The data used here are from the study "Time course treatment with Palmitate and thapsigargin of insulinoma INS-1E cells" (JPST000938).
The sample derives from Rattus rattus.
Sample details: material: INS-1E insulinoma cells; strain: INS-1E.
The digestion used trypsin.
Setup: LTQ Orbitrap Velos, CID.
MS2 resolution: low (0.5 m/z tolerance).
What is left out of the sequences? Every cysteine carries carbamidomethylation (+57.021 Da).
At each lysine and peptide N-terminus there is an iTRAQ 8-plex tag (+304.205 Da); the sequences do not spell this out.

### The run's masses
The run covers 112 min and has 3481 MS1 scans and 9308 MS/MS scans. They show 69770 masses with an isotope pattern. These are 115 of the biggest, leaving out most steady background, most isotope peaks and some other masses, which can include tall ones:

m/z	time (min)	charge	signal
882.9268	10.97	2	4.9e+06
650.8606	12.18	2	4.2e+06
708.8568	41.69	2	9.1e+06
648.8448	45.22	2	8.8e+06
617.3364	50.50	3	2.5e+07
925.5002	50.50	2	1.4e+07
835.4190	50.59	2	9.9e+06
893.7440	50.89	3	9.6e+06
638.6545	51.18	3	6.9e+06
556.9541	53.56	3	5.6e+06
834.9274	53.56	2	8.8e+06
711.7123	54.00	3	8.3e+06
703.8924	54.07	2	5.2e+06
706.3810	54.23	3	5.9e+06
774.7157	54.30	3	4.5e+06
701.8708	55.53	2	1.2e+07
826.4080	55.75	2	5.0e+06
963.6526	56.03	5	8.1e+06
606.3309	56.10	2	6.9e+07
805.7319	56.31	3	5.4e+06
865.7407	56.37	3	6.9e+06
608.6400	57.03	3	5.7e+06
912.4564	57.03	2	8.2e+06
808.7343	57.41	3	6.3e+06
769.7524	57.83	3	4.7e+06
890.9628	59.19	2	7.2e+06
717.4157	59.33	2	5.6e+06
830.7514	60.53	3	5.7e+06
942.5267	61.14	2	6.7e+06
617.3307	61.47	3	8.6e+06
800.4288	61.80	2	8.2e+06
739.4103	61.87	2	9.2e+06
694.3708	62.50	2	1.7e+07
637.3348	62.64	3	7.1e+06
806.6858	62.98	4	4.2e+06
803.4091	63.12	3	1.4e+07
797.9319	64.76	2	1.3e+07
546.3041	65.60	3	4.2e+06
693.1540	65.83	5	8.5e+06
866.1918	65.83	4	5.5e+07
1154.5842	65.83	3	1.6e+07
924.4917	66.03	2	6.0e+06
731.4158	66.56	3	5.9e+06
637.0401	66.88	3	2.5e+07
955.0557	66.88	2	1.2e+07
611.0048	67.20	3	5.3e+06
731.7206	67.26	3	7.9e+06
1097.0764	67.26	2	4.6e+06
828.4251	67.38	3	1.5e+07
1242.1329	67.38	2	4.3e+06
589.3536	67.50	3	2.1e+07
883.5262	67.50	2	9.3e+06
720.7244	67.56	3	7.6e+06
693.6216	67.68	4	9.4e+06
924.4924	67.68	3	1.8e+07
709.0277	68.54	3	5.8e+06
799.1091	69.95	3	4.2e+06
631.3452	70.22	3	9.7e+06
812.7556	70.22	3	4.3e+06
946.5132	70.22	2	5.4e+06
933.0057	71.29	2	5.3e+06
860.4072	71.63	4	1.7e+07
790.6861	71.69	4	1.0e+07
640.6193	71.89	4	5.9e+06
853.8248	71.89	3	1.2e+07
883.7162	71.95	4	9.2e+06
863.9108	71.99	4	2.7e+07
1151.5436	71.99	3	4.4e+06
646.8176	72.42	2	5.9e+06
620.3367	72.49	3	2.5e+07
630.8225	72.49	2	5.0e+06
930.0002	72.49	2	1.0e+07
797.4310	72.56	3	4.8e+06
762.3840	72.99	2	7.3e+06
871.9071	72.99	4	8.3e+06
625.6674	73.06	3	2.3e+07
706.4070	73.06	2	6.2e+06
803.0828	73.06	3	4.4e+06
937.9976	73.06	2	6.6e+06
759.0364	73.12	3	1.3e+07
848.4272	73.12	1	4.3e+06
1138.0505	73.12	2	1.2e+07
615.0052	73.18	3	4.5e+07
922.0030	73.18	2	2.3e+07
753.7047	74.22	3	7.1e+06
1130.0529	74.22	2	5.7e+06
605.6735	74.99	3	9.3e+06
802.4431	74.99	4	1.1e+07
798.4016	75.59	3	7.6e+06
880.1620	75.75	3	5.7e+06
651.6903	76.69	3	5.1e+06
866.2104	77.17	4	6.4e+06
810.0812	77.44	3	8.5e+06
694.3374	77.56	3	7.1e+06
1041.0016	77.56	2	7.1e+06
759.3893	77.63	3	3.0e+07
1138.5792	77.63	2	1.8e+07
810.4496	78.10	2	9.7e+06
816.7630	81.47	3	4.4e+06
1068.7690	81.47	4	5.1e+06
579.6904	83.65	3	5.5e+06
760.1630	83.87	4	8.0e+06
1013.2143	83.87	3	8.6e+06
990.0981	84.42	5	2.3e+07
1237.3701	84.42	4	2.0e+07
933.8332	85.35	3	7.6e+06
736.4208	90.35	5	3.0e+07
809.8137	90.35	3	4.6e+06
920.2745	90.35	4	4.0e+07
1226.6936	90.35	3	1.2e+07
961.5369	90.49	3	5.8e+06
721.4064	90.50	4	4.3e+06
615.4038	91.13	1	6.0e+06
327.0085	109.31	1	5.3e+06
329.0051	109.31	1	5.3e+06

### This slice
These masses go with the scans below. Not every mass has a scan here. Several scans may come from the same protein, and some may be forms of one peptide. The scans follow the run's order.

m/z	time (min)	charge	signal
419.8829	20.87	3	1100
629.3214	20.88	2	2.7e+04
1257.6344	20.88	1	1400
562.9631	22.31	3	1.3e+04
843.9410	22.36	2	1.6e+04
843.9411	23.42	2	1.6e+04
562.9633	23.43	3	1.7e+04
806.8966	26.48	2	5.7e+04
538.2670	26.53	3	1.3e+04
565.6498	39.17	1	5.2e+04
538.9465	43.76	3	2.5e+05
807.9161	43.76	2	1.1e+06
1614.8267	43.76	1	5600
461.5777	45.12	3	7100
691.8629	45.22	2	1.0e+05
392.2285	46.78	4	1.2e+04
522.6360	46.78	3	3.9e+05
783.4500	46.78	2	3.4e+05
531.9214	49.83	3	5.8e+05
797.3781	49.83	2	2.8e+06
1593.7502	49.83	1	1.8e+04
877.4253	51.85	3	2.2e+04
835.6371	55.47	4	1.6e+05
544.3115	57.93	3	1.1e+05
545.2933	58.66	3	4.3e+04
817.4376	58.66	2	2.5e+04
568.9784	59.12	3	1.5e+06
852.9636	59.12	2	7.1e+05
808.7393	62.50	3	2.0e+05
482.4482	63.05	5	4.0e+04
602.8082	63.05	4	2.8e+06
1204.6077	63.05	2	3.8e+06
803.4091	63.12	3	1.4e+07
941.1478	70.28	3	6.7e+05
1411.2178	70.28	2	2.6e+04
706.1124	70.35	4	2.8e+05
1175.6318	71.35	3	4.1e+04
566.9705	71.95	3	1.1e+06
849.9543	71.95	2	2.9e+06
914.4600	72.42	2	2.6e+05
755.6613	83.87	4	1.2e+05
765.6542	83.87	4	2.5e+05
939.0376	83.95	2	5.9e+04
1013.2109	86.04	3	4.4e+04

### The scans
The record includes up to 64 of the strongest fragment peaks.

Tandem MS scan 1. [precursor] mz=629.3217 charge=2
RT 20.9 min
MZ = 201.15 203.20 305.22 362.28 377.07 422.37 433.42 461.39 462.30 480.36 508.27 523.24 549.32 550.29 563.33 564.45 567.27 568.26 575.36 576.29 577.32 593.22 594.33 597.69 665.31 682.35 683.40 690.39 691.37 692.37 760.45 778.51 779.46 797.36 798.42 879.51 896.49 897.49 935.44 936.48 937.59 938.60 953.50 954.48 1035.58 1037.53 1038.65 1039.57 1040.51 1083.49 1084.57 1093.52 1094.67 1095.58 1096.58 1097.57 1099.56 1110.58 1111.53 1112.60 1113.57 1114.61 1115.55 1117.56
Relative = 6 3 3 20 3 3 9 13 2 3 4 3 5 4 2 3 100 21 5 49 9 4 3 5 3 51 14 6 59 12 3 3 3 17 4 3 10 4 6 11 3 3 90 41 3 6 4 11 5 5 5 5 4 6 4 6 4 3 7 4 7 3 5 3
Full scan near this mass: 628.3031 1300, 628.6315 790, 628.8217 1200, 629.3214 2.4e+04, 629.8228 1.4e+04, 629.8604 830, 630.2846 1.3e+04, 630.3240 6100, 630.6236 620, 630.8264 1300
Fragment matches: 480.36 -> y4; 567.27 -> y5; 682.35 -> y6; 797.36 -> y7; 896.49 -> y8; 362.28 -> b1; 461.39 -> b2; 576.29 -> b3; 691.37 -> b4; 778.51 -> b5; 879.51 -> b6; 936.48 -> b7; 1083.49 -> b8; 305.22 -> y2-NH3; 549.32 -> y5-H2O; 665.31 -> y6-NH3; 760.45 -> b5-H2O; 433.42 -> a2; 568.26 -> y5 iso1; 577.32 -> b3 iso1; 683.40 -> y6 iso1; 692.37 -> b4 iso1; 798.42 -> y7 iso1; 897.49 -> y8 iso1; 937.59 -> b7 iso1; 1084.57 -> b8 iso1
Likeliest peptide: GVDDSTGFR, probability 0.99

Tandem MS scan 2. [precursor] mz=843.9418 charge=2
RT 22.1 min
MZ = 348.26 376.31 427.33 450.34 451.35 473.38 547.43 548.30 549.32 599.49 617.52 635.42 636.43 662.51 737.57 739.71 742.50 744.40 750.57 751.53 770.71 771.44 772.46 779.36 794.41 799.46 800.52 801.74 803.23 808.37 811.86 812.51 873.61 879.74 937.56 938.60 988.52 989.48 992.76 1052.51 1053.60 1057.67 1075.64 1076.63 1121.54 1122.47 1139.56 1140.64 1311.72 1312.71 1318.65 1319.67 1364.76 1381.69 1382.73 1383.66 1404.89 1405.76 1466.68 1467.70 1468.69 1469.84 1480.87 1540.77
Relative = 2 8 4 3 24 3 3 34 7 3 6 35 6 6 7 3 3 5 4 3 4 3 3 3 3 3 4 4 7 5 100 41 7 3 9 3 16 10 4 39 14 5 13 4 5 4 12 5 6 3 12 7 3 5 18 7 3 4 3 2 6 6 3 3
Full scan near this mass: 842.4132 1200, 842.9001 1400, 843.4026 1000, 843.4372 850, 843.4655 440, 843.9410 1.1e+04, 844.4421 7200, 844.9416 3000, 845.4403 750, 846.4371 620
Fragment matches: 451.35 -> y1; 635.42 -> y3; 750.57 -> y4; 1311.72 -> y9; 376.31 -> b1; 808.37 -> b5; 937.56 -> b6; 1052.51 -> b7; 348.26 -> a1; 548.30 -> b3 or y2; 1139.56 -> b8 or y7; 636.43 -> y3 iso1; 938.60 -> b6 iso1; 1053.60 -> b7 iso1; 1312.71 -> y9 iso1
Likeliest peptide: AGDM[Oxidation]LEDSPK, probability 0.99

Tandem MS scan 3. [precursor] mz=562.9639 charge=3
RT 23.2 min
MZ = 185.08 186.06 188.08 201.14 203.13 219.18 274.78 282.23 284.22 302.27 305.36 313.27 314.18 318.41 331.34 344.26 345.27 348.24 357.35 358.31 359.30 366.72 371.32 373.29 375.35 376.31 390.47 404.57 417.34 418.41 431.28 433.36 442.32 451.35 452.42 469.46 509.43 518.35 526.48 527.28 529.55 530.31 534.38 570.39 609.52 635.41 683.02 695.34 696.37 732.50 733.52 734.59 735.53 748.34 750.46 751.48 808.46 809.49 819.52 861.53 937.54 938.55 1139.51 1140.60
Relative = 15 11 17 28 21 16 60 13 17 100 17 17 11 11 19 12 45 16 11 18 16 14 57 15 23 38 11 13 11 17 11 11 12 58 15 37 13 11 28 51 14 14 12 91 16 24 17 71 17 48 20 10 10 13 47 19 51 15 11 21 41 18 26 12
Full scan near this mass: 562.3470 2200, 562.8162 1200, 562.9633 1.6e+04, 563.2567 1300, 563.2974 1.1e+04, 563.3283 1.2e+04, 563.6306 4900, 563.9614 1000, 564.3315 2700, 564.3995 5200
Same neutral mass as scan 2, in a different charge state. Recurring here: scan 2's b1, b5, b6, y1, y3 and y4.
Fragment matches: 451.35 -> y1; 635.41 -> y3; 318.41 -> y3 2+; 750.46 -> y4; 376.31 -> b1; 695.34 -> b4; 808.46 -> b5; 937.54 -> b6; 469.46 -> b6 2+; 1139.51 -> b8; 861.53 -> y5-H2O; 348.24 -> a1; 274.78 -> y2 2+ or b3 2+; 433.36 -> b2 or y1-H2O; 530.31 -> b3-H2O or y2-H2O; 570.39 -> y7 2+ or b8 2+; 452.42 -> y1 iso1; 696.37 -> b4 iso1; 751.48 -> y4 iso1; 809.49 -> b5 iso1; 938.55 -> b6 iso1; 1140.60 -> b8 iso1
Likeliest peptide: AGDM[Oxidation]LEDSPK, probability 0.99

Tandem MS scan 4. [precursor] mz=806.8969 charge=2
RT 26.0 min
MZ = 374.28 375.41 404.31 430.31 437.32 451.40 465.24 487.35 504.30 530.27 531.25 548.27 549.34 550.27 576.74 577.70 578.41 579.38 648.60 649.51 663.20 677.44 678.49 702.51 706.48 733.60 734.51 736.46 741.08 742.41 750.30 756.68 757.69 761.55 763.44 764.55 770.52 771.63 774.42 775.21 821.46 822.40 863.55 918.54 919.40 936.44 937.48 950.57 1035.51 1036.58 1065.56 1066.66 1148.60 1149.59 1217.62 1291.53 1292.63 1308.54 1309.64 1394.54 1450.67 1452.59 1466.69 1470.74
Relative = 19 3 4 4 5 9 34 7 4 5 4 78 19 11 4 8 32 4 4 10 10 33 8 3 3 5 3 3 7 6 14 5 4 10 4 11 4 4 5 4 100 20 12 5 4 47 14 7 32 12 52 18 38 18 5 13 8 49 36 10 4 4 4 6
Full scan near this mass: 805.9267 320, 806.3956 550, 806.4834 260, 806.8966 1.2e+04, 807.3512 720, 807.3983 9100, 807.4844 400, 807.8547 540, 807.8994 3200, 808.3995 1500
Fragment matches: 548.27 -> y5; 663.20 -> y6; 750.30 -> y7; 821.46 -> y8; 936.44 -> y9; 1035.51 -> y10; 1148.60 -> y11; 465.24 -> b1; 578.41 -> b2; 677.44 -> b3; 863.55 -> b5; 950.57 -> b6; 1065.56 -> b7; 430.31 -> y4-NH3; 530.27 -> y5-H2O; 918.54 -> y9-H2O; 774.42 -> b4-H2O; 437.32 -> a1; 649.51 -> a3; 764.55 -> a4; 549.34 -> y5 iso1; 579.38 -> b2 iso1; 678.49 -> b3 iso1; 822.40 -> y8 iso1; 937.48 -> y9 iso1; 1036.58 -> y10 iso1; 1066.66 -> b7 iso1; 1149.59 -> y11 iso1
Likeliest peptide: CLVDASDTSQGR, probability 0.99

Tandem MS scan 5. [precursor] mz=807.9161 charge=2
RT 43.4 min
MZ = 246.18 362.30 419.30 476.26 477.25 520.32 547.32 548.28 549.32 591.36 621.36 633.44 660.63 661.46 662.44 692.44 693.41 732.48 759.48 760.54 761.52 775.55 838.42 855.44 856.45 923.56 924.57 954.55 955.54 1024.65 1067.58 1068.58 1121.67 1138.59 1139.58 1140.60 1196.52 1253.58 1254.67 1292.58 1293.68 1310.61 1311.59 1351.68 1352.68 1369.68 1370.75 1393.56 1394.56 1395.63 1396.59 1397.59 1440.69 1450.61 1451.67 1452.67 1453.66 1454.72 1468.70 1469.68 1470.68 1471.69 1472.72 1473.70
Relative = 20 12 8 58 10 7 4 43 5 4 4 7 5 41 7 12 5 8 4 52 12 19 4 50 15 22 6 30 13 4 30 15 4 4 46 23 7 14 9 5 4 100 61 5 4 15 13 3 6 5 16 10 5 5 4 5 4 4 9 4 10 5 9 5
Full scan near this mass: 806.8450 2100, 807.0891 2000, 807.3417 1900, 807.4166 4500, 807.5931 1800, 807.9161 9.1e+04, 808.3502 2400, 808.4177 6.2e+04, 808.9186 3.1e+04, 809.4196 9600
Fragment matches: 246.18 -> y2; 476.26 -> y4; 591.36 -> y5; 692.44 -> y6; 855.44 -> y7; 954.55 -> y8; 1067.58 -> y9; 1196.52 -> y10; 1253.58 -> y11; 362.30 -> b1; 419.30 -> b2; 548.28 -> b3; 661.46 -> b4; 760.54 -> b5; 923.56 -> b6; 1024.65 -> b7; 1139.58 -> b8; 1369.68 -> b10; 1440.69 -> b11; 838.42 -> y7-NH3; 1121.67 -> b8-H2O; 1351.68 -> b10-H2O; 520.32 -> a3; 633.44 -> a4; 732.48 -> a5; 477.25 -> y4 iso1; 549.32 -> b3 iso1; 662.44 -> b4 iso1; 693.41 -> y6 iso1; 761.52 -> b5 iso1; 856.45 -> y7 iso1; 924.57 -> b6 iso1; 955.54 -> y8 iso1; 1068.58 -> y9 iso1; 1140.60 -> b8 iso1; 1254.67 -> y11 iso1; 1352.68 -> b10-H2O iso1; 1370.75 -> b10 iso1
Likeliest peptide: GGELVYTDTEAR, probability 0.99

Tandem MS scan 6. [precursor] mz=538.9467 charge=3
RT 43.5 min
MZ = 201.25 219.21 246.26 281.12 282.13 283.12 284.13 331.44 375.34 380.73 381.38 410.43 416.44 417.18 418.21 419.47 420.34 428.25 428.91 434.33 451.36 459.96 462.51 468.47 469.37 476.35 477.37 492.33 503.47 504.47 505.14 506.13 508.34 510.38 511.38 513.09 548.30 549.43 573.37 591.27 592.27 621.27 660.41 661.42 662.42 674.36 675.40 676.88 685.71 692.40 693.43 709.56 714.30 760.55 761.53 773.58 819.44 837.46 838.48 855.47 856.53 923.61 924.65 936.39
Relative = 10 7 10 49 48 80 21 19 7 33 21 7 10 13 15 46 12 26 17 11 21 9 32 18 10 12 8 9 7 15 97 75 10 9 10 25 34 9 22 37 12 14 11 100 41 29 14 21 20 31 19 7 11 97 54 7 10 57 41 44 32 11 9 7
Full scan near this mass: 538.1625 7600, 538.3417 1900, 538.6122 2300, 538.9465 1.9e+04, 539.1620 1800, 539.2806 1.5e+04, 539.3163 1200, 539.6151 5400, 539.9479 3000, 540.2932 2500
Same neutral mass as scan 5, in a different charge state and at about the same time. The peaks in common include that scan's b4, b5, b6, y2, y4, y5, y6 and y7.
Fragment matches: 246.26 -> y2; 375.34 -> y3; 476.35 -> y4; 591.27 -> y5; 692.40 -> y6; 855.47 -> y7; 428.25 -> y7 2+; 548.30 -> b3; 661.42 -> b4; 760.55 -> b5; 923.61 -> b6; 462.51 -> b6 2+; 513.09 -> b7 2+; 685.71 -> b10 2+; 573.37 -> y5-H2O; 674.36 -> y6-H2O; 419.47 -> b2 or y7-H2O 2+; 549.43 -> b3 iso1; 592.27 -> y5 iso1; 662.42 -> b4 iso1; 675.40 -> y6-H2O iso1; 761.53 -> b5 iso1
Likeliest peptide: GGELVYTDTEAR, probability 0.99

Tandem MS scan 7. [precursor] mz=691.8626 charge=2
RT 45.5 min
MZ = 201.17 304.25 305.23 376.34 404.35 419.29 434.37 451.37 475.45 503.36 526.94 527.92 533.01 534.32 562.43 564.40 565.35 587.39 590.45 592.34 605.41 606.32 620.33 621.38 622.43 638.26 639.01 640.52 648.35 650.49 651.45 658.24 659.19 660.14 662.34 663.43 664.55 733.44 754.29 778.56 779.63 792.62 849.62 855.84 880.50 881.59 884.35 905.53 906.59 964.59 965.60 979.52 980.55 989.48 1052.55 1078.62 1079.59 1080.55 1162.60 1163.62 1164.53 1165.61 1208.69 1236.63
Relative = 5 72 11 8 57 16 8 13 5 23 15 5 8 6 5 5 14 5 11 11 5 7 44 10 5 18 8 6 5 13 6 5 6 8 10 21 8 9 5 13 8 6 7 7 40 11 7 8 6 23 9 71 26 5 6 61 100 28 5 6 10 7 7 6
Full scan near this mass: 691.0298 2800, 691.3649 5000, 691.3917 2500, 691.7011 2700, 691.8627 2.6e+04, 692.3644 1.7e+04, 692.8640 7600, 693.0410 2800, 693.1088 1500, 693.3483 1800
Fragment matches: 304.25 -> y2; 419.29 -> y3; 534.32 -> y4; 605.41 -> y5; 733.44 -> y6; 880.50 -> y7; 979.52 -> y8; 404.35 -> b1; 503.36 -> b2; 650.49 -> b3; 778.56 -> b4; 849.62 -> b5; 964.59 -> b6; 1079.59 -> b7; 1208.69 -> b8; 587.39 -> y5-H2O; 376.34 -> a1; 475.45 -> a2; 651.45 -> b3 iso1; 779.63 -> b4 iso1; 881.59 -> y7 iso1; 965.60 -> b6 iso1; 980.55 -> y8 iso1; 1080.55 -> b7 iso1
Likeliest peptide: VVFQADDER, probability 0.99

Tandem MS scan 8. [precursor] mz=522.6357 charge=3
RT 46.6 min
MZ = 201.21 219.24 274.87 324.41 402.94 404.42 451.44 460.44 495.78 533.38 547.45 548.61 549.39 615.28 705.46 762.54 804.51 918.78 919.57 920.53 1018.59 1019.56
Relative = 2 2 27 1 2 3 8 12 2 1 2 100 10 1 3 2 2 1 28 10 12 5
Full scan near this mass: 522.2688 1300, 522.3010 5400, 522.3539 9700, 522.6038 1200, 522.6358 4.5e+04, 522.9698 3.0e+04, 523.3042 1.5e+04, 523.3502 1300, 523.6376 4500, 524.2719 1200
Fragment matches: 451.44 -> y1; 548.61 -> y2; 274.87 -> y2 2+; 762.54 -> y4; 404.42 -> b1; 533.38 -> b2; 705.46 -> b4; 804.51 -> b5; 402.94 -> b5 2+; 919.57 -> b6; 460.44 -> b6 2+; 1018.59 -> b7; 920.53 -> b6 iso1; 1019.56 -> b7 iso1
Likeliest peptide: VEGDVDVPK, probability 0.99

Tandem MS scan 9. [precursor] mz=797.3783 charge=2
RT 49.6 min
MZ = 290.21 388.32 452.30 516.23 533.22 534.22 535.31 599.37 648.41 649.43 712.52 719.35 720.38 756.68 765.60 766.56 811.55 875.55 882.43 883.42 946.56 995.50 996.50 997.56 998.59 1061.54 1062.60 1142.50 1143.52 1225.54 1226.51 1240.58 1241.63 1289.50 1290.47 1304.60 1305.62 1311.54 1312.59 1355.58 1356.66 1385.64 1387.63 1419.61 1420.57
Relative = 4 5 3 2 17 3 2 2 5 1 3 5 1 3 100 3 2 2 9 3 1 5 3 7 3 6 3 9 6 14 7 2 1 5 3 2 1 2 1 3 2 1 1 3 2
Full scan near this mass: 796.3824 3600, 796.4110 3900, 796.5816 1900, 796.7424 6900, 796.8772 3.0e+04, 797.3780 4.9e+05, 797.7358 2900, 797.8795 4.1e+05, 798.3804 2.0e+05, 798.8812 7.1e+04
Fragment matches: 290.21 -> y2; 533.22 -> y4; 648.41 -> y5; 719.35 -> y6; 882.43 -> y7; 995.50 -> y8; 1142.50 -> y9; 452.30 -> b1; 599.37 -> b2; 712.52 -> b3; 875.55 -> b4; 946.56 -> b5; 1061.54 -> b6; 1304.60 -> b8; 1419.61 -> b9; 516.23 -> y4-NH3; 534.22 -> y4 iso1; 649.43 -> y5 iso1; 720.38 -> y6 iso1; 883.42 -> y7 iso1; 996.50 -> y8 iso1; 1062.60 -> b6 iso1; 1143.52 -> y9 iso1; 1305.62 -> b8 iso1; 1420.57 -> b9 iso1
Likeliest peptide: M[Oxidation]FLYADNEDR, probability 0.99

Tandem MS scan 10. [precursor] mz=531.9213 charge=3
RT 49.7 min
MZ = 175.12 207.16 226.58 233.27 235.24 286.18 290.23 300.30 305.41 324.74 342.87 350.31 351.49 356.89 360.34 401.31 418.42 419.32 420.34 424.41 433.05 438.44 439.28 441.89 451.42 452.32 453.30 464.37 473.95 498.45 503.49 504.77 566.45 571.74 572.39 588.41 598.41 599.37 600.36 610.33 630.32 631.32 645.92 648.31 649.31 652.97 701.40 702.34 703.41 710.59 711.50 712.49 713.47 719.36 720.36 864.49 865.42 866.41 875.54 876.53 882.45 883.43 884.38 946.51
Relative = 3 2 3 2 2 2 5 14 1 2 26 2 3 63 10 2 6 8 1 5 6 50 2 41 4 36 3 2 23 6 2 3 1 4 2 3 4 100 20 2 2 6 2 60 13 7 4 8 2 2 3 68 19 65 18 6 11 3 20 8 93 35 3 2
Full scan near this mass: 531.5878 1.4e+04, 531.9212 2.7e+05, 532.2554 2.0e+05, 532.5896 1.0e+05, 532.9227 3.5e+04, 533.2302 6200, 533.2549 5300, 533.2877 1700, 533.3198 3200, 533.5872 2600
Same neutral mass as scan 9, at another charge and at about the same time. The peaks in common include scan 9's b1, b2, b3, b4, y2, y5, y6 and y7.
Fragment matches: 175.12 -> y1; 290.23 -> y2; 419.32 -> y3; 648.31 -> y5; 719.36 -> y6; 360.34 -> y6 2+; 882.45 -> y7; 441.89 -> y7 2+; 498.45 -> y8 2+; 571.74 -> y9 2+; 452.32 -> b1; 599.37 -> b2; 300.30 -> b2 2+; 712.49 -> b3; 356.89 -> b3 2+; 875.54 -> b4; 438.44 -> b4 2+; 473.95 -> b5 2+; 588.41 -> b7 2+; 652.97 -> b8 2+; 631.32 -> y5-NH3; 702.34 -> y6-NH3; 865.42 -> y7-NH3; 424.41 -> a1; 420.34 -> y3 iso1; 453.30 -> b1 iso1; 600.36 -> b2 iso1; 649.31 -> y5 iso1; 703.41 -> y6-NH3 iso1; 713.47 -> b3 iso1; 720.36 -> y6 iso1; 866.41 -> y7-NH3 iso1; 876.53 -> b4 iso1; 883.43 -> y7 iso1
Likeliest peptide: M[Oxidation]FLYADNEDR, probability 0.99

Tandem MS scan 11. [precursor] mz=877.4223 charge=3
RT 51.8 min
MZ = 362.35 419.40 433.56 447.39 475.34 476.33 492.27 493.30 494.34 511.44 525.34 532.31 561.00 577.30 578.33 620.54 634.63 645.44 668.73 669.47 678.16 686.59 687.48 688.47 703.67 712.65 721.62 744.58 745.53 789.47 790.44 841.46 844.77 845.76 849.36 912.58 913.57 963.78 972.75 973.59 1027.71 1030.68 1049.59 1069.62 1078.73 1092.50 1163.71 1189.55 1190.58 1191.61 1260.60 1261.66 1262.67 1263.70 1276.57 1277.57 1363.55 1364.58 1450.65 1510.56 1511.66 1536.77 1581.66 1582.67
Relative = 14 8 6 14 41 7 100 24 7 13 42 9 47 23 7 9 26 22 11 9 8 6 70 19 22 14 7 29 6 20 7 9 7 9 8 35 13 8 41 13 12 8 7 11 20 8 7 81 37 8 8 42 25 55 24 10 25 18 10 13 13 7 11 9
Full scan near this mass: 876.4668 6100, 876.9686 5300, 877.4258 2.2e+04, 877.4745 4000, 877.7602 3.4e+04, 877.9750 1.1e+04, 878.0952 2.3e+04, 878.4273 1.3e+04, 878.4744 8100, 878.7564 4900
Fragment matches: 577.30 -> y5; 789.47 -> y7; 1092.50 -> y10; 1189.55 -> y11; 1276.57 -> y12; 1363.55 -> y13; 1510.56 -> y14; 1581.66 -> y15; 972.75 -> y19 2+; 1078.73 -> y21 2+; 362.35 -> b1; 475.34 -> b2; 687.48 -> b4; 744.58 -> b5; 841.46 -> b6; 912.58 -> b7; 1049.59 -> b8; 525.34 -> b8 2+; 561.00 -> b9 2+; 634.63 -> b10 2+; 678.16 -> b11 2+; 721.62 -> b12 2+; 1027.71 -> b18 2+; 1069.62 -> y21-H2O 2+; 447.39 -> a2; 476.33 -> b2 iso1; 578.33 -> y5 iso1; 688.47 -> b4 iso1; 745.53 -> b5 iso1; 790.44 -> y7 iso1; 913.57 -> b7 iso1; 1190.58 -> y11 iso1; 1277.57 -> y12 iso1; 1364.58 -> y13 iso1; 1511.66 -> y14 iso1; 1582.67 -> y15 iso1
Likeliest peptide: GLPN[Deamidated]GPAHAFSSPSESPDSTVDR, probability 0.98

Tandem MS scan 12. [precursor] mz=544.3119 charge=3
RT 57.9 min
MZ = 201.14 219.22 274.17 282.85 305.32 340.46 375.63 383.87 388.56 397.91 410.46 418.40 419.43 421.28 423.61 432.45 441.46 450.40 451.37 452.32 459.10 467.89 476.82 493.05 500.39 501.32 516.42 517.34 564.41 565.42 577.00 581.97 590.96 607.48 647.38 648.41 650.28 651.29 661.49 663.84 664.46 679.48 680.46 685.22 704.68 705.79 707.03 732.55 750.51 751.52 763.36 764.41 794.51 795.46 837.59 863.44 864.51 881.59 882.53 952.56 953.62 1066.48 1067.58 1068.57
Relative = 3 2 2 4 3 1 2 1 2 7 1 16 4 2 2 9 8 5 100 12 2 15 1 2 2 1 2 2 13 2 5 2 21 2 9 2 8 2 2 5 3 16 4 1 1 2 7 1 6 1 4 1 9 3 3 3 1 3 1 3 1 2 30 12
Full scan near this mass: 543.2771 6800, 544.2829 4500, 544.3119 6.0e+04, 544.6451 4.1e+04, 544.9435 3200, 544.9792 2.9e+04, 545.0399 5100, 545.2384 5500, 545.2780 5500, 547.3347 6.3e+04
Fragment matches: 451.37 -> y1; 564.41 -> y2; 282.85 -> y2 2+; 679.48 -> y3; 750.51 -> y4; 837.59 -> y5; 493.05 -> y6 2+; 607.48 -> y8 2+; 418.40 -> b1; 647.38 -> b3; 794.51 -> b4; 397.91 -> b4 2+; 881.59 -> b5; 441.46 -> b5 2+; 952.56 -> b6; 1067.58 -> b7; 590.96 -> b8 2+; 516.42 -> b2-NH3; 432.45 -> b5-H2O 2+; 467.89 -> b6-H2O 2+; 452.32 -> y1 iso1; 565.42 -> y2 iso1; 648.41 -> b3 iso1; 680.46 -> y3 iso1; 751.52 -> y4 iso1; 795.46 -> b4 iso1; 882.53 -> b5 iso1; 953.62 -> b6 iso1; 1068.57 -> b7 iso1
Likeliest peptide: IN[Deamidated]NFSADIK, probability 0.50; alternatively INN[Deamidated]FSADIK, probability 0.50
These differ only in where the modification sits.

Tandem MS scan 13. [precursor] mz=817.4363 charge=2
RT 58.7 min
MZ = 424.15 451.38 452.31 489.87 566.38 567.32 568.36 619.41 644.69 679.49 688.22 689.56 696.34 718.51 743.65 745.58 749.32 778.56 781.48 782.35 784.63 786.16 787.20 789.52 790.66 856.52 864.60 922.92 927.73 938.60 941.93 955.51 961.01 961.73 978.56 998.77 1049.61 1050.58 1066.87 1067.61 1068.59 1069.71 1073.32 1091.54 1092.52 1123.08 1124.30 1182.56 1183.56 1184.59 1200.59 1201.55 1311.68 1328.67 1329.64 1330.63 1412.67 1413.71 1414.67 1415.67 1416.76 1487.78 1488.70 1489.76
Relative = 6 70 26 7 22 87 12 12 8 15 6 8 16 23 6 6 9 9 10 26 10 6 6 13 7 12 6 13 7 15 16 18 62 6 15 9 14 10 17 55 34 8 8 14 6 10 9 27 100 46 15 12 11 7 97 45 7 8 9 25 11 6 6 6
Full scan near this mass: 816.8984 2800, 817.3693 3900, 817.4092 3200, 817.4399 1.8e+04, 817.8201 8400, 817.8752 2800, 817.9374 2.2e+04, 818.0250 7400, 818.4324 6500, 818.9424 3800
Fragment matches: 451.38 -> y1; 566.38 -> y2; 679.49 -> y3; 778.56 -> y4; 938.60 -> y5; 1067.61 -> y6; 1182.56 -> y7; 452.31 -> b1; 567.32 -> b2; 696.34 -> b3; 856.52 -> b4; 955.51 -> b5; 1183.56 -> b7; 1049.61 -> y6-H2O; 568.36 -> b2 iso1; 1184.59 -> b7 iso1
Likeliest peptide: FDECVLDK, probability 0.99

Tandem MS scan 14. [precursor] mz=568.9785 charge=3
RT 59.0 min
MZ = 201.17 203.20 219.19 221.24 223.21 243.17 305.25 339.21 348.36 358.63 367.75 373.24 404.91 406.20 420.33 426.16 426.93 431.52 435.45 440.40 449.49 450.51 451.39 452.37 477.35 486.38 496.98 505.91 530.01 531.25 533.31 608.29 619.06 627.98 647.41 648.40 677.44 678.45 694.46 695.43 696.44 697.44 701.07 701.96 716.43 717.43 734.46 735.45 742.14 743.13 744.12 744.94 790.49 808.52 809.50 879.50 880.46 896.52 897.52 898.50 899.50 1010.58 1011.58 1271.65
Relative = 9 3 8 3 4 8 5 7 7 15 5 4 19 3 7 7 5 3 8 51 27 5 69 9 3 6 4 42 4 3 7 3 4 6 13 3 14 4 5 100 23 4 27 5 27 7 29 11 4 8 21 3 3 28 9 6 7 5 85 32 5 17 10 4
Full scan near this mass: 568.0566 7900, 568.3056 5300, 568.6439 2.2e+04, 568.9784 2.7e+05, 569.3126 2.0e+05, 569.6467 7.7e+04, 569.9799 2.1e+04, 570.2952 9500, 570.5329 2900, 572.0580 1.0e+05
Fragment matches: 451.39 -> y1; 695.43 -> y3; 348.36 -> y3 2+; 808.52 -> y4; 404.91 -> y4 2+; 486.38 -> y5 2+; 530.01 -> y6 2+; 420.33 -> b1; 533.31 -> b2; 647.41 -> b3; 734.46 -> b4; 367.75 -> b4 2+; 897.52 -> b5; 449.49 -> b5 2+; 1010.58 -> b6; 505.91 -> b6 2+; 627.98 -> b8 2+; 677.44 -> y3-H2O; 790.49 -> y4-H2O; 477.35 -> y5-H2O 2+; 716.43 -> b4-H2O; 358.63 -> b4-H2O 2+; 879.50 -> b5-H2O; 880.46 -> b5-NH3; 440.40 -> b5-H2O 2+; 452.37 -> y1 iso1; 648.40 -> b3 iso1; 696.44 -> y3 iso1; 735.45 -> b4 iso1; 809.50 -> y4 iso1; 898.50 -> b5 iso1; 1011.58 -> b6 iso1
Likeliest peptide: DLNSYLEDK, probability 0.99

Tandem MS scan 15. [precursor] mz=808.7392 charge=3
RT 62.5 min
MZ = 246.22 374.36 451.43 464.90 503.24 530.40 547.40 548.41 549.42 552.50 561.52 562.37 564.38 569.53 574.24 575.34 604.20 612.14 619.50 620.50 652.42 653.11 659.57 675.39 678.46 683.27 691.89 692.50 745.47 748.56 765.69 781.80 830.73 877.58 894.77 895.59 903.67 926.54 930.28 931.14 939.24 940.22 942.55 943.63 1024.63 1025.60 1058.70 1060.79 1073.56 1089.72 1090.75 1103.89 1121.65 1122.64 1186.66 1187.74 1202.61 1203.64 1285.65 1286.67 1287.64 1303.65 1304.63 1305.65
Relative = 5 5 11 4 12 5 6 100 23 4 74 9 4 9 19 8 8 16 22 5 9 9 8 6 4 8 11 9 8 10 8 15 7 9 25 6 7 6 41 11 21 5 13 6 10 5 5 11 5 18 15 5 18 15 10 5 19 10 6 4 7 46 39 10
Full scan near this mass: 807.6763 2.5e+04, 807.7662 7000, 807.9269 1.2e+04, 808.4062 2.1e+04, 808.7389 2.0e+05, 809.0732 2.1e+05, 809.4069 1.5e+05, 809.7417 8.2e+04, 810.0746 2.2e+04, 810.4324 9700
Fragment matches: 451.43 -> y1; 548.41 -> y2; 619.50 -> y3; 748.56 -> y4; 877.58 -> y5; 569.53 -> y7 2+; 926.54 -> b5; 1073.56 -> b6; 1186.66 -> b7; 1287.64 -> b8; 903.67 -> b12 2+; 939.24 -> b13 2+; 530.40 -> y2-H2O; 894.77 -> b12-H2O 2+; 930.28 -> b13-H2O 2+; 549.42 -> y2 iso1; 620.50 -> y3 iso1; 1187.74 -> b7 iso1
Likeliest peptide: AEEYEFLTPM[Dioxidation]EEAPK, probability 0.90

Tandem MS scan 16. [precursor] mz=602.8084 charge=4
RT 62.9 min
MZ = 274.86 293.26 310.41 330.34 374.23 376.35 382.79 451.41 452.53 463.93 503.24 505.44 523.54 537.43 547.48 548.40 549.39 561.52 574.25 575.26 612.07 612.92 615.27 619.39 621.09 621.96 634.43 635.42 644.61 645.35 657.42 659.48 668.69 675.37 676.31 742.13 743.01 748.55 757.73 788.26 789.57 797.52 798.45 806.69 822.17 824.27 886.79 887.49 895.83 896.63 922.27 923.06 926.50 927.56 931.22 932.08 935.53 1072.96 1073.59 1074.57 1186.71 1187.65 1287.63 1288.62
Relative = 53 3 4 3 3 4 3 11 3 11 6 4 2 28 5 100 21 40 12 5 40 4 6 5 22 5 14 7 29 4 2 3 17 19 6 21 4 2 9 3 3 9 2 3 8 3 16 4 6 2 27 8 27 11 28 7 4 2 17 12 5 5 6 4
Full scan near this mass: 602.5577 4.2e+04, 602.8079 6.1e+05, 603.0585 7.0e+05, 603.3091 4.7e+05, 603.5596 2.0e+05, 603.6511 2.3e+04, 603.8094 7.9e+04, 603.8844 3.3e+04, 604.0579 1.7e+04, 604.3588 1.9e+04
Against scan 15, the neutral mass is about 15.99 Da lighter. The peaks in common include that scan's b5, b6, b7, b8, y1, y2, y3 and y4. Shifted by that mass, divided by the ion's charge: that scan's b13 2+ to 931.22, y7 2+ to 561.52.
Fragment matches: 451.41 -> y1; 548.40 -> y2; 274.86 -> y2 2+; 619.39 -> y3; 310.41 -> y3 2+; 748.55 -> y4; 561.52 -> y7 2+; 612.07 -> y8 2+; 668.69 -> y9 2+; 742.13 -> y10 2+; 806.69 -> y11 2+; 376.35 -> b1; 505.44 -> b2; 634.43 -> b3; 926.50 -> b5; 463.93 -> b5 2+; 1073.59 -> b6; 537.43 -> b6 2+; 1186.71 -> b7; 1287.63 -> b8; 644.61 -> b8 2+; 931.22 -> b13 2+; 659.48 -> y9-H2O 2+; 757.73 -> b10-H2O 2+; 922.27 -> b13-H2O 2+; 797.52 -> b4 or y11-H2O 2+; 452.53 -> y1 iso1; 549.39 -> y2 iso1; 927.56 -> b5 iso1; 1074.57 -> b6 iso1; 1288.62 -> b8 iso1
Likeliest peptide: AEEYEFLTPM[Oxidation]EEAPK, probability 0.99

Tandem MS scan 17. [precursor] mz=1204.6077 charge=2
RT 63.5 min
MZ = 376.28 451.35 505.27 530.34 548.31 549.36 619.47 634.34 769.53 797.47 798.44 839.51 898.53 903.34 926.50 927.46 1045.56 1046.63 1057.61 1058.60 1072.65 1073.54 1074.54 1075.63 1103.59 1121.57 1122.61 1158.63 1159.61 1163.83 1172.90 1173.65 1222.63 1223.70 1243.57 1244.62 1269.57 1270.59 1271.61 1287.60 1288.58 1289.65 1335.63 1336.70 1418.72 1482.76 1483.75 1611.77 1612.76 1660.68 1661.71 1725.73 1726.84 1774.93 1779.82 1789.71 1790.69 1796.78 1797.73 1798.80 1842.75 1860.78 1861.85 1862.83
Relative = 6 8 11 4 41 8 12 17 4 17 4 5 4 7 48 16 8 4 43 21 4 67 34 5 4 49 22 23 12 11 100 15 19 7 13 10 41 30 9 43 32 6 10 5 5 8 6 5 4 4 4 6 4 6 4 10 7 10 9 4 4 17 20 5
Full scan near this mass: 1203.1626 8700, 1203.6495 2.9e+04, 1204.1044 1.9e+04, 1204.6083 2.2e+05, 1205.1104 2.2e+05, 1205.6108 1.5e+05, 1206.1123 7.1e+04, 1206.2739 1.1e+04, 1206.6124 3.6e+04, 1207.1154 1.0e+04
The same neutral mass as scan 16, at another charge. Recurring here: that scan's b2, b3, b5, b6, b8, y1, y2 and y3.
Fragment matches: 451.35 -> y1; 548.31 -> y2; 619.47 -> y3; 1121.57 -> y7; 1222.63 -> y8; 1335.63 -> y9; 1482.76 -> y10; 1611.77 -> y11; 1774.93 -> y12; 376.28 -> b1; 505.27 -> b2; 634.34 -> b3; 797.47 -> b4; 926.50 -> b5; 1073.54 -> b6; 1287.60 -> b8; 1660.68 -> b11; 1789.71 -> b12; 1860.78 -> b13; 530.34 -> y2-H2O; 1103.59 -> y7-H2O; 1269.57 -> b8-H2O; 1842.75 -> b13-H2O; 769.53 -> a4; 898.53 -> a5; 1045.56 -> a6; 1158.63 -> a7; 549.36 -> y2 iso1; 798.44 -> b4 iso1; 927.46 -> b5 iso1; 1074.54 -> b6 iso1; 1122.61 -> y7 iso1; 1223.70 -> y8 iso1; 1270.59 -> b8-H2O iso1; 1288.58 -> b8 iso1; 1336.70 -> y9 iso1; 1483.75 -> y10 iso1; 1612.76 -> y11 iso1; 1661.71 -> b11 iso1; 1790.69 -> b12 iso1; 1861.85 -> b13 iso1
Likeliest peptide: AEEYEFLTPM[Oxidation]EEAPK, probability 0.99

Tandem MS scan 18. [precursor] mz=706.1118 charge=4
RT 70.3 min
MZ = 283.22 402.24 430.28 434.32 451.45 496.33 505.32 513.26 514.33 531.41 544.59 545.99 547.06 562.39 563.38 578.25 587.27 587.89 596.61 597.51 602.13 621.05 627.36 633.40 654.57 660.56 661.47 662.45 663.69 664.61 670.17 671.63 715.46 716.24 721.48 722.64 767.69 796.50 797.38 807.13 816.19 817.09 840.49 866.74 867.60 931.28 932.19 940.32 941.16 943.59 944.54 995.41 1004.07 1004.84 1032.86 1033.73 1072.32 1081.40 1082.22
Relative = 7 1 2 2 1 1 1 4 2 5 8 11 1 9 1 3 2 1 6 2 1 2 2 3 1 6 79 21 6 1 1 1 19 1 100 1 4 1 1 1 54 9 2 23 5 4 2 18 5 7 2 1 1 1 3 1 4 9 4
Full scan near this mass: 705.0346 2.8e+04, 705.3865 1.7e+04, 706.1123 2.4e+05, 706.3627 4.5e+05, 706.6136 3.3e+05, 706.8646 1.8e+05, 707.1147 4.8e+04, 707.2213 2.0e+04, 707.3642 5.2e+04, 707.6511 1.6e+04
Fragment matches: 816.19 -> y13 2+; 544.59 -> y13 3+; 866.74 -> y14 2+; 578.25 -> y14 3+; 940.32 -> y15 2+; 1032.86 -> y17 2+; 1081.40 -> y18 2+; 721.48 -> y18 3+; 562.39 -> b3; 661.47 -> b4; 943.59 -> b7; 545.99 -> b8 2+; 1072.32 -> y18-H2O 2+; 633.40 -> a4; 715.46 -> y18-H2O 3+ or y18-NH3 3+; 563.38 -> b3 iso1; 662.45 -> b4 iso1; 944.54 -> b7 iso1
Likeliest peptide: EAGVPGQFTPPEDLDRVYELER, probability 0.99

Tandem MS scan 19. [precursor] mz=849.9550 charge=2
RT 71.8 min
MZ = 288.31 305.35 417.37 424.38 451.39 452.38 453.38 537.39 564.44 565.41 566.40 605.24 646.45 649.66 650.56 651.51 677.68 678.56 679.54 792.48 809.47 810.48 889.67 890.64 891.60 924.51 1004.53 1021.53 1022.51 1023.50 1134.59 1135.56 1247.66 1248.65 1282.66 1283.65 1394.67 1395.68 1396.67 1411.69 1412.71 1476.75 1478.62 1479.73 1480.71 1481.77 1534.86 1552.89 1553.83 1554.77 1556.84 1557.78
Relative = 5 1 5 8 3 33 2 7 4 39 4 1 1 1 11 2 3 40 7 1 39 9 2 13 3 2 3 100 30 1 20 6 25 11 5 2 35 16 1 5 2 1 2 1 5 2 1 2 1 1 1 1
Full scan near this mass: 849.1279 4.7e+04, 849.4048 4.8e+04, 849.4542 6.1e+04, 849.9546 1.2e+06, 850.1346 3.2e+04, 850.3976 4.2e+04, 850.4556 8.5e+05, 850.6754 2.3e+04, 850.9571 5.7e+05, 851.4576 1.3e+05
Fragment matches: 288.31 -> y2; 417.37 -> y3; 809.47 -> y6; 924.51 -> y7; 1021.53 -> y8; 1134.59 -> y9; 1247.66 -> y10; 452.38 -> b1; 565.41 -> b2; 678.56 -> b3; 890.64 -> b5; 1282.66 -> b8; 1411.69 -> b9; 1004.53 -> y8-NH3; 1394.67 -> b9-NH3; 424.38 -> a1; 537.39 -> a2; 650.56 -> a3; 453.38 -> b1 iso1; 566.40 -> b2 iso1; 679.54 -> b3 iso1; 810.48 -> y6 iso1; 891.60 -> b5 iso1; 1022.51 -> y8 iso1; 1135.56 -> y9 iso1; 1248.65 -> y10 iso1; 1283.65 -> b8 iso1; 1395.68 -> b9-NH3 iso1; 1412.71 -> b9 iso1
Likeliest peptide: FLIPDYNDEIR, probability 0.99

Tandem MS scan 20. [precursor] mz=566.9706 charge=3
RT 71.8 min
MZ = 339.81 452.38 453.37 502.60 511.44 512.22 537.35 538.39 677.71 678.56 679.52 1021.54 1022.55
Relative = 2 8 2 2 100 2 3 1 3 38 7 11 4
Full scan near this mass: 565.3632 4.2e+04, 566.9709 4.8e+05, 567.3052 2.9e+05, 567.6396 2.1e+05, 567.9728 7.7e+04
Same neutral mass as scan 19, at another charge and at about the same time. The peaks in common include scan 19's b1, b3 and y8.
Fragment matches: 1021.54 -> y8; 511.44 -> y8 2+; 452.38 -> b1; 678.56 -> b3; 339.81 -> b3 2+; 537.35 -> a2; 453.37 -> b1 iso1; 679.52 -> b3 iso1; 1022.55 -> y8 iso1
Likeliest peptide: FLIPDYNDEIR, probability 0.60

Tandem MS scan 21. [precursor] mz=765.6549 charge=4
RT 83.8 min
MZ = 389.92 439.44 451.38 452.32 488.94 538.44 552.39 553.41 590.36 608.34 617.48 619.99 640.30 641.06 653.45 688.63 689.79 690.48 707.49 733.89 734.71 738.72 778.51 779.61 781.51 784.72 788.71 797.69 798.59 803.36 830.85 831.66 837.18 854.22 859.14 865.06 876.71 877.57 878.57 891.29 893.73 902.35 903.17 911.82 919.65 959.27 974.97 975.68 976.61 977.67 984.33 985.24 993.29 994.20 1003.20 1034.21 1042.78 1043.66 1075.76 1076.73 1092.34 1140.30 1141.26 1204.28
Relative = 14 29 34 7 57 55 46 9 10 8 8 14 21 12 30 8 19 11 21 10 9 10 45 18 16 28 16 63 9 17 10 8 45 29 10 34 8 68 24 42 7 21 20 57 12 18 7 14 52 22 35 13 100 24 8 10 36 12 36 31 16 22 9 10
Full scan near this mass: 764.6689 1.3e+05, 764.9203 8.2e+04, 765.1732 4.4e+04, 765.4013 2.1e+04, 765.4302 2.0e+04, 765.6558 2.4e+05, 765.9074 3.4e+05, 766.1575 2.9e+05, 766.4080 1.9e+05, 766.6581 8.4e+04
Fragment matches: none
Likeliest peptide: no reliable match

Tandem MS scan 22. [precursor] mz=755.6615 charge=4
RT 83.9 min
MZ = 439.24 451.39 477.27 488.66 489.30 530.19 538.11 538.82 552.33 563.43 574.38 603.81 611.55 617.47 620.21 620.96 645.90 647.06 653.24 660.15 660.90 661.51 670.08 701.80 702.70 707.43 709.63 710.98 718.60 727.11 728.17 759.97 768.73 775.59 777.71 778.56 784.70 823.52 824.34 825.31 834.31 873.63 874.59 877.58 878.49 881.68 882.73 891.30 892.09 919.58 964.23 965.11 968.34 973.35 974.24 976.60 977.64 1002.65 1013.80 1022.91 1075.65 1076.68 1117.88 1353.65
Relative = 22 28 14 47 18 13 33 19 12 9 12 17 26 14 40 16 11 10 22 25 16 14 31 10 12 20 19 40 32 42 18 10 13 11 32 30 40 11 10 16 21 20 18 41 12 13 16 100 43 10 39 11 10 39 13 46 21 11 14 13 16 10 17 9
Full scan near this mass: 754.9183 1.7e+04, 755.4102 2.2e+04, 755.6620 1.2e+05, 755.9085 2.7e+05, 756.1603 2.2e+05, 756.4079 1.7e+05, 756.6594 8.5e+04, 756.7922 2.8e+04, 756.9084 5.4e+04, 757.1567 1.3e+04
Fragment matches: 451.39 -> y1; 552.33 -> y2; 563.43 -> y7 2+; 670.08 -> y9 2+; 727.11 -> y10 2+; 777.71 -> y11 2+; 834.31 -> y12 2+; 973.35 -> y14 2+; 1022.91 -> y15 2+; 707.43 -> b4; 877.58 -> b6; 976.60 -> b7; 1075.65 -> b8; 784.70 -> b12 2+; 617.47 -> y3-H2O; 489.30 -> b2-H2O; 775.59 -> b12-H2O 2+; 891.30 -> b14 2+ or y13 2+; 878.49 -> b6 iso1; 977.64 -> b7 iso1; 1076.68 -> b8 iso1
Likeliest peptide: DSTVAVVVYDITNVNSFQQT[Dehydrated]TK, probability 0.65; alternatively DSTVAVVVYDITNVNS[Dehydrated]FQQTTK, probability 0.10; alternatively DSTVAVVVYDITNVNSFQQTT[Dehydrated]K, probability 0.05; alternatively DSTVAVVVYDIT[Dehydrated]NVNSFQQTTK, probability 0.05
These differ only in where the modification sits.

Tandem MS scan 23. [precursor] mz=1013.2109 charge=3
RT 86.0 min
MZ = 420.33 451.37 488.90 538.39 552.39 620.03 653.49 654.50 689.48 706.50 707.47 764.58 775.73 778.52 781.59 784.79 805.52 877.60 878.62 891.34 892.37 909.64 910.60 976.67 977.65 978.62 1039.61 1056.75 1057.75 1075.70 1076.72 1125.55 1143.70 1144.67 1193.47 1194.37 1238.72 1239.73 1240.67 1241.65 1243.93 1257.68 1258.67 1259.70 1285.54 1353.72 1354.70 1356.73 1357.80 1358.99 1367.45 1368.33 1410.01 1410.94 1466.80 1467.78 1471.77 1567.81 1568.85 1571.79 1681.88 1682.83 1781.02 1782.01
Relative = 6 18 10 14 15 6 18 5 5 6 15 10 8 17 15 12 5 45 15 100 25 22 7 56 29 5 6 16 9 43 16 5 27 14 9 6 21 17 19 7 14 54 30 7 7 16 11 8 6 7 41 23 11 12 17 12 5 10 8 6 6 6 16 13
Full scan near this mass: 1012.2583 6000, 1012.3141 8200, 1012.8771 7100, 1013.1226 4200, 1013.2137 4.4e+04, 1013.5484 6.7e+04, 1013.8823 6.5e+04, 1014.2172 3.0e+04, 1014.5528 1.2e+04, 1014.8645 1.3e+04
Fragment matches: 451.37 -> y1; 552.39 -> y2; 653.49 -> y3; 781.59 -> y4; 909.64 -> y5; 1056.75 -> y6; 1143.70 -> y7; 1257.68 -> y8; 1356.73 -> y9; 1571.79 -> y11; 420.33 -> b1; 707.47 -> b4; 778.52 -> b5; 877.60 -> b6; 976.67 -> b7; 488.90 -> b7 2+; 1075.70 -> b8; 538.39 -> b8 2+; 1238.72 -> b9; 620.03 -> b9 2+; 1353.72 -> b10; 1466.80 -> b11; 1567.81 -> b12; 784.79 -> b12 2+; 1681.88 -> b13; 1781.02 -> b14; 891.34 -> b14 2+; 1193.47 -> b19 2+; 1243.93 -> b20 2+; 764.58 -> y4-NH3; 1039.61 -> y6-NH3; 1240.67 -> y8-NH3; 689.48 -> b4-H2O; 775.73 -> b12-H2O 2+; 654.50 -> y3 iso1; 878.62 -> b6 iso1; 910.60 -> y5 iso1; 977.65 -> b7 iso1; 1057.75 -> y6 iso1; 1076.72 -> b8 iso1; 1144.67 -> y7 iso1; 1241.65 -> y8-NH3 iso1; 1258.67 -> y8 iso1; 1354.70 -> b10 iso1; 1357.80 -> y9 iso1; 1467.78 -> b11 iso1; 1568.85 -> b12 iso1; 1682.83 -> b13 iso1; 1782.01 -> b14 iso1
Likeliest peptide: DSTVAVVVYDITNVNSFQQTTK, probability 0.99

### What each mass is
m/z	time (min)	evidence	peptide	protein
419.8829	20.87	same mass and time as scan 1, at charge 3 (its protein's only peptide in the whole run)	GVDDSTGFR	Pde2a (rests on one peptide)
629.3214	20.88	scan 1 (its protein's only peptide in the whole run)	GVDDSTGFR	Pde2a (rests on one peptide)
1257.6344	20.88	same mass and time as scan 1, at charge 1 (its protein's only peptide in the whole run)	GVDDSTGFR	Pde2a (rests on one peptide)
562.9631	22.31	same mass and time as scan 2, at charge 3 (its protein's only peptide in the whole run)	AGDM[Oxidation]LEDSPK	Hdgf (rests on one peptide)
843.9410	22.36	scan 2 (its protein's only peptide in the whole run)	AGDM[Oxidation]LEDSPK	Hdgf (rests on one peptide)
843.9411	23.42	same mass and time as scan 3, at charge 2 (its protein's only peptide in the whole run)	AGDM[Oxidation]LEDSPK	Hdgf (rests on one peptide)
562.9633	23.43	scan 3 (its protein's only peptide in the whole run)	AGDM[Oxidation]LEDSPK	Hdgf (rests on one peptide)
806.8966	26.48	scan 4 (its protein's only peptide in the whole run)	CLVDASDTSQGR	Sarm1 (rests on one peptide)
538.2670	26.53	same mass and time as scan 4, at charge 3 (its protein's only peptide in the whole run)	CLVDASDTSQGR	Sarm1 (rests on one peptide)
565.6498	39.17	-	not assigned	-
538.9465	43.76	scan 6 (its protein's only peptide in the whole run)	GGELVYTDTEAR	Plec (rests on one peptide)
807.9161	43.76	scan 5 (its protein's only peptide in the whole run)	GGELVYTDTEAR	Plec (rests on one peptide)
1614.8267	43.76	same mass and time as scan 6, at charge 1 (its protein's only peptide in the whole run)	GGELVYTDTEAR	Plec (rests on one peptide)
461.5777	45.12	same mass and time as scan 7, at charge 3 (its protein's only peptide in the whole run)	VVFQADDER	Myo5b (rests on one peptide)
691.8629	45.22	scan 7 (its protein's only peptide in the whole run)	VVFQADDER	Myo5b (rests on one peptide)
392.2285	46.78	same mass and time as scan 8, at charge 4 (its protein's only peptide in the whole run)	VEGDVDVPK	Gsdma (rests on one peptide)
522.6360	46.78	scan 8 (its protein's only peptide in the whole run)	VEGDVDVPK	Gsdma (rests on one peptide)
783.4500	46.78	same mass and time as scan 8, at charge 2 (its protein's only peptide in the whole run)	VEGDVDVPK	Gsdma (rests on one peptide)
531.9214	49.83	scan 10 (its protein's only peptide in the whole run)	M[Oxidation]FLYADNEDR	Vta1 (rests on one peptide)
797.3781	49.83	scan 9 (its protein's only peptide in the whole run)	M[Oxidation]FLYADNEDR	Vta1 (rests on one peptide)
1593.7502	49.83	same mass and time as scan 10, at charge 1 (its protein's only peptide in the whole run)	M[Oxidation]FLYADNEDR	Vta1 (rests on one peptide)
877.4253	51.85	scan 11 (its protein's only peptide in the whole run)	GLPN[Deamidated]GPAHAFSSPSESPDSTVDR	Ankrd50 (rests on one peptide)
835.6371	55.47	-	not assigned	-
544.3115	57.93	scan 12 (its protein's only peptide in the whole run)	IN[Deamidated]NFSADIK (site uncertain)	Pls3 (rests on one peptide)
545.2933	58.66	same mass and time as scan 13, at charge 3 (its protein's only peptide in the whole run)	FDECVLDK	Ndufa8 (rests on one peptide)
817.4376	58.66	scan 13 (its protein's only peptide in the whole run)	FDECVLDK	Ndufa8 (rests on one peptide)
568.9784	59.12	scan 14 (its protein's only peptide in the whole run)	DLNSYLEDK	Eef1e1 (rests on one peptide)
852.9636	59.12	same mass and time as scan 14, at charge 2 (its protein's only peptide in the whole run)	DLNSYLEDK	Eef1e1 (rests on one peptide)
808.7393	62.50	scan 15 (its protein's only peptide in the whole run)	AEEYEFLTPM[Dioxidation]EEAPK	Arhgdia (rests on one peptide)
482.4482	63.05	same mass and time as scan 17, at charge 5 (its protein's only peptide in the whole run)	AEEYEFLTPM[Oxidation]EEAPK	Arhgdia (rests on one peptide)
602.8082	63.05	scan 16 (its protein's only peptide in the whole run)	AEEYEFLTPM[Oxidation]EEAPK	Arhgdia (rests on one peptide)
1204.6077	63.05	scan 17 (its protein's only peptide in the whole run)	AEEYEFLTPM[Oxidation]EEAPK	Arhgdia (rests on one peptide)
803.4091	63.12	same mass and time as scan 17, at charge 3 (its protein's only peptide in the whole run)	AEEYEFLTPM[Oxidation]EEAPK	Arhgdia (rests on one peptide)
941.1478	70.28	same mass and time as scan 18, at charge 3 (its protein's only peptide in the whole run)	EAGVPGQFTPPEDLDRVYELER	Dph2 (rests on one peptide)
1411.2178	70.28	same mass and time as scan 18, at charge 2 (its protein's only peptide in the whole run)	EAGVPGQFTPPEDLDRVYELER	Dph2 (rests on one peptide)
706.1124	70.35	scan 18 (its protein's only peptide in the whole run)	EAGVPGQFTPPEDLDRVYELER	Dph2 (rests on one peptide)
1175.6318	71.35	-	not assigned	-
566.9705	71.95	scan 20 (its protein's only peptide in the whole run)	FLIPDYNDEIR (uncertain)	Khdrbs3, if the peptide is right (rests on one peptide)
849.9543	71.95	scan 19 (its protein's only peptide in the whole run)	FLIPDYNDEIR	Khdrbs3 (rests on one peptide)
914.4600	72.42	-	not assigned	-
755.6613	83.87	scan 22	DSTVAVVVYDITNVNSFQQT[Dehydrated]TK (site uncertain)	Rab6a
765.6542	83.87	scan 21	not assigned	-
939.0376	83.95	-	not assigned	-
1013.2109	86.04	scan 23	DSTVAVVVYDITNVNSFQQTTK	Rab6a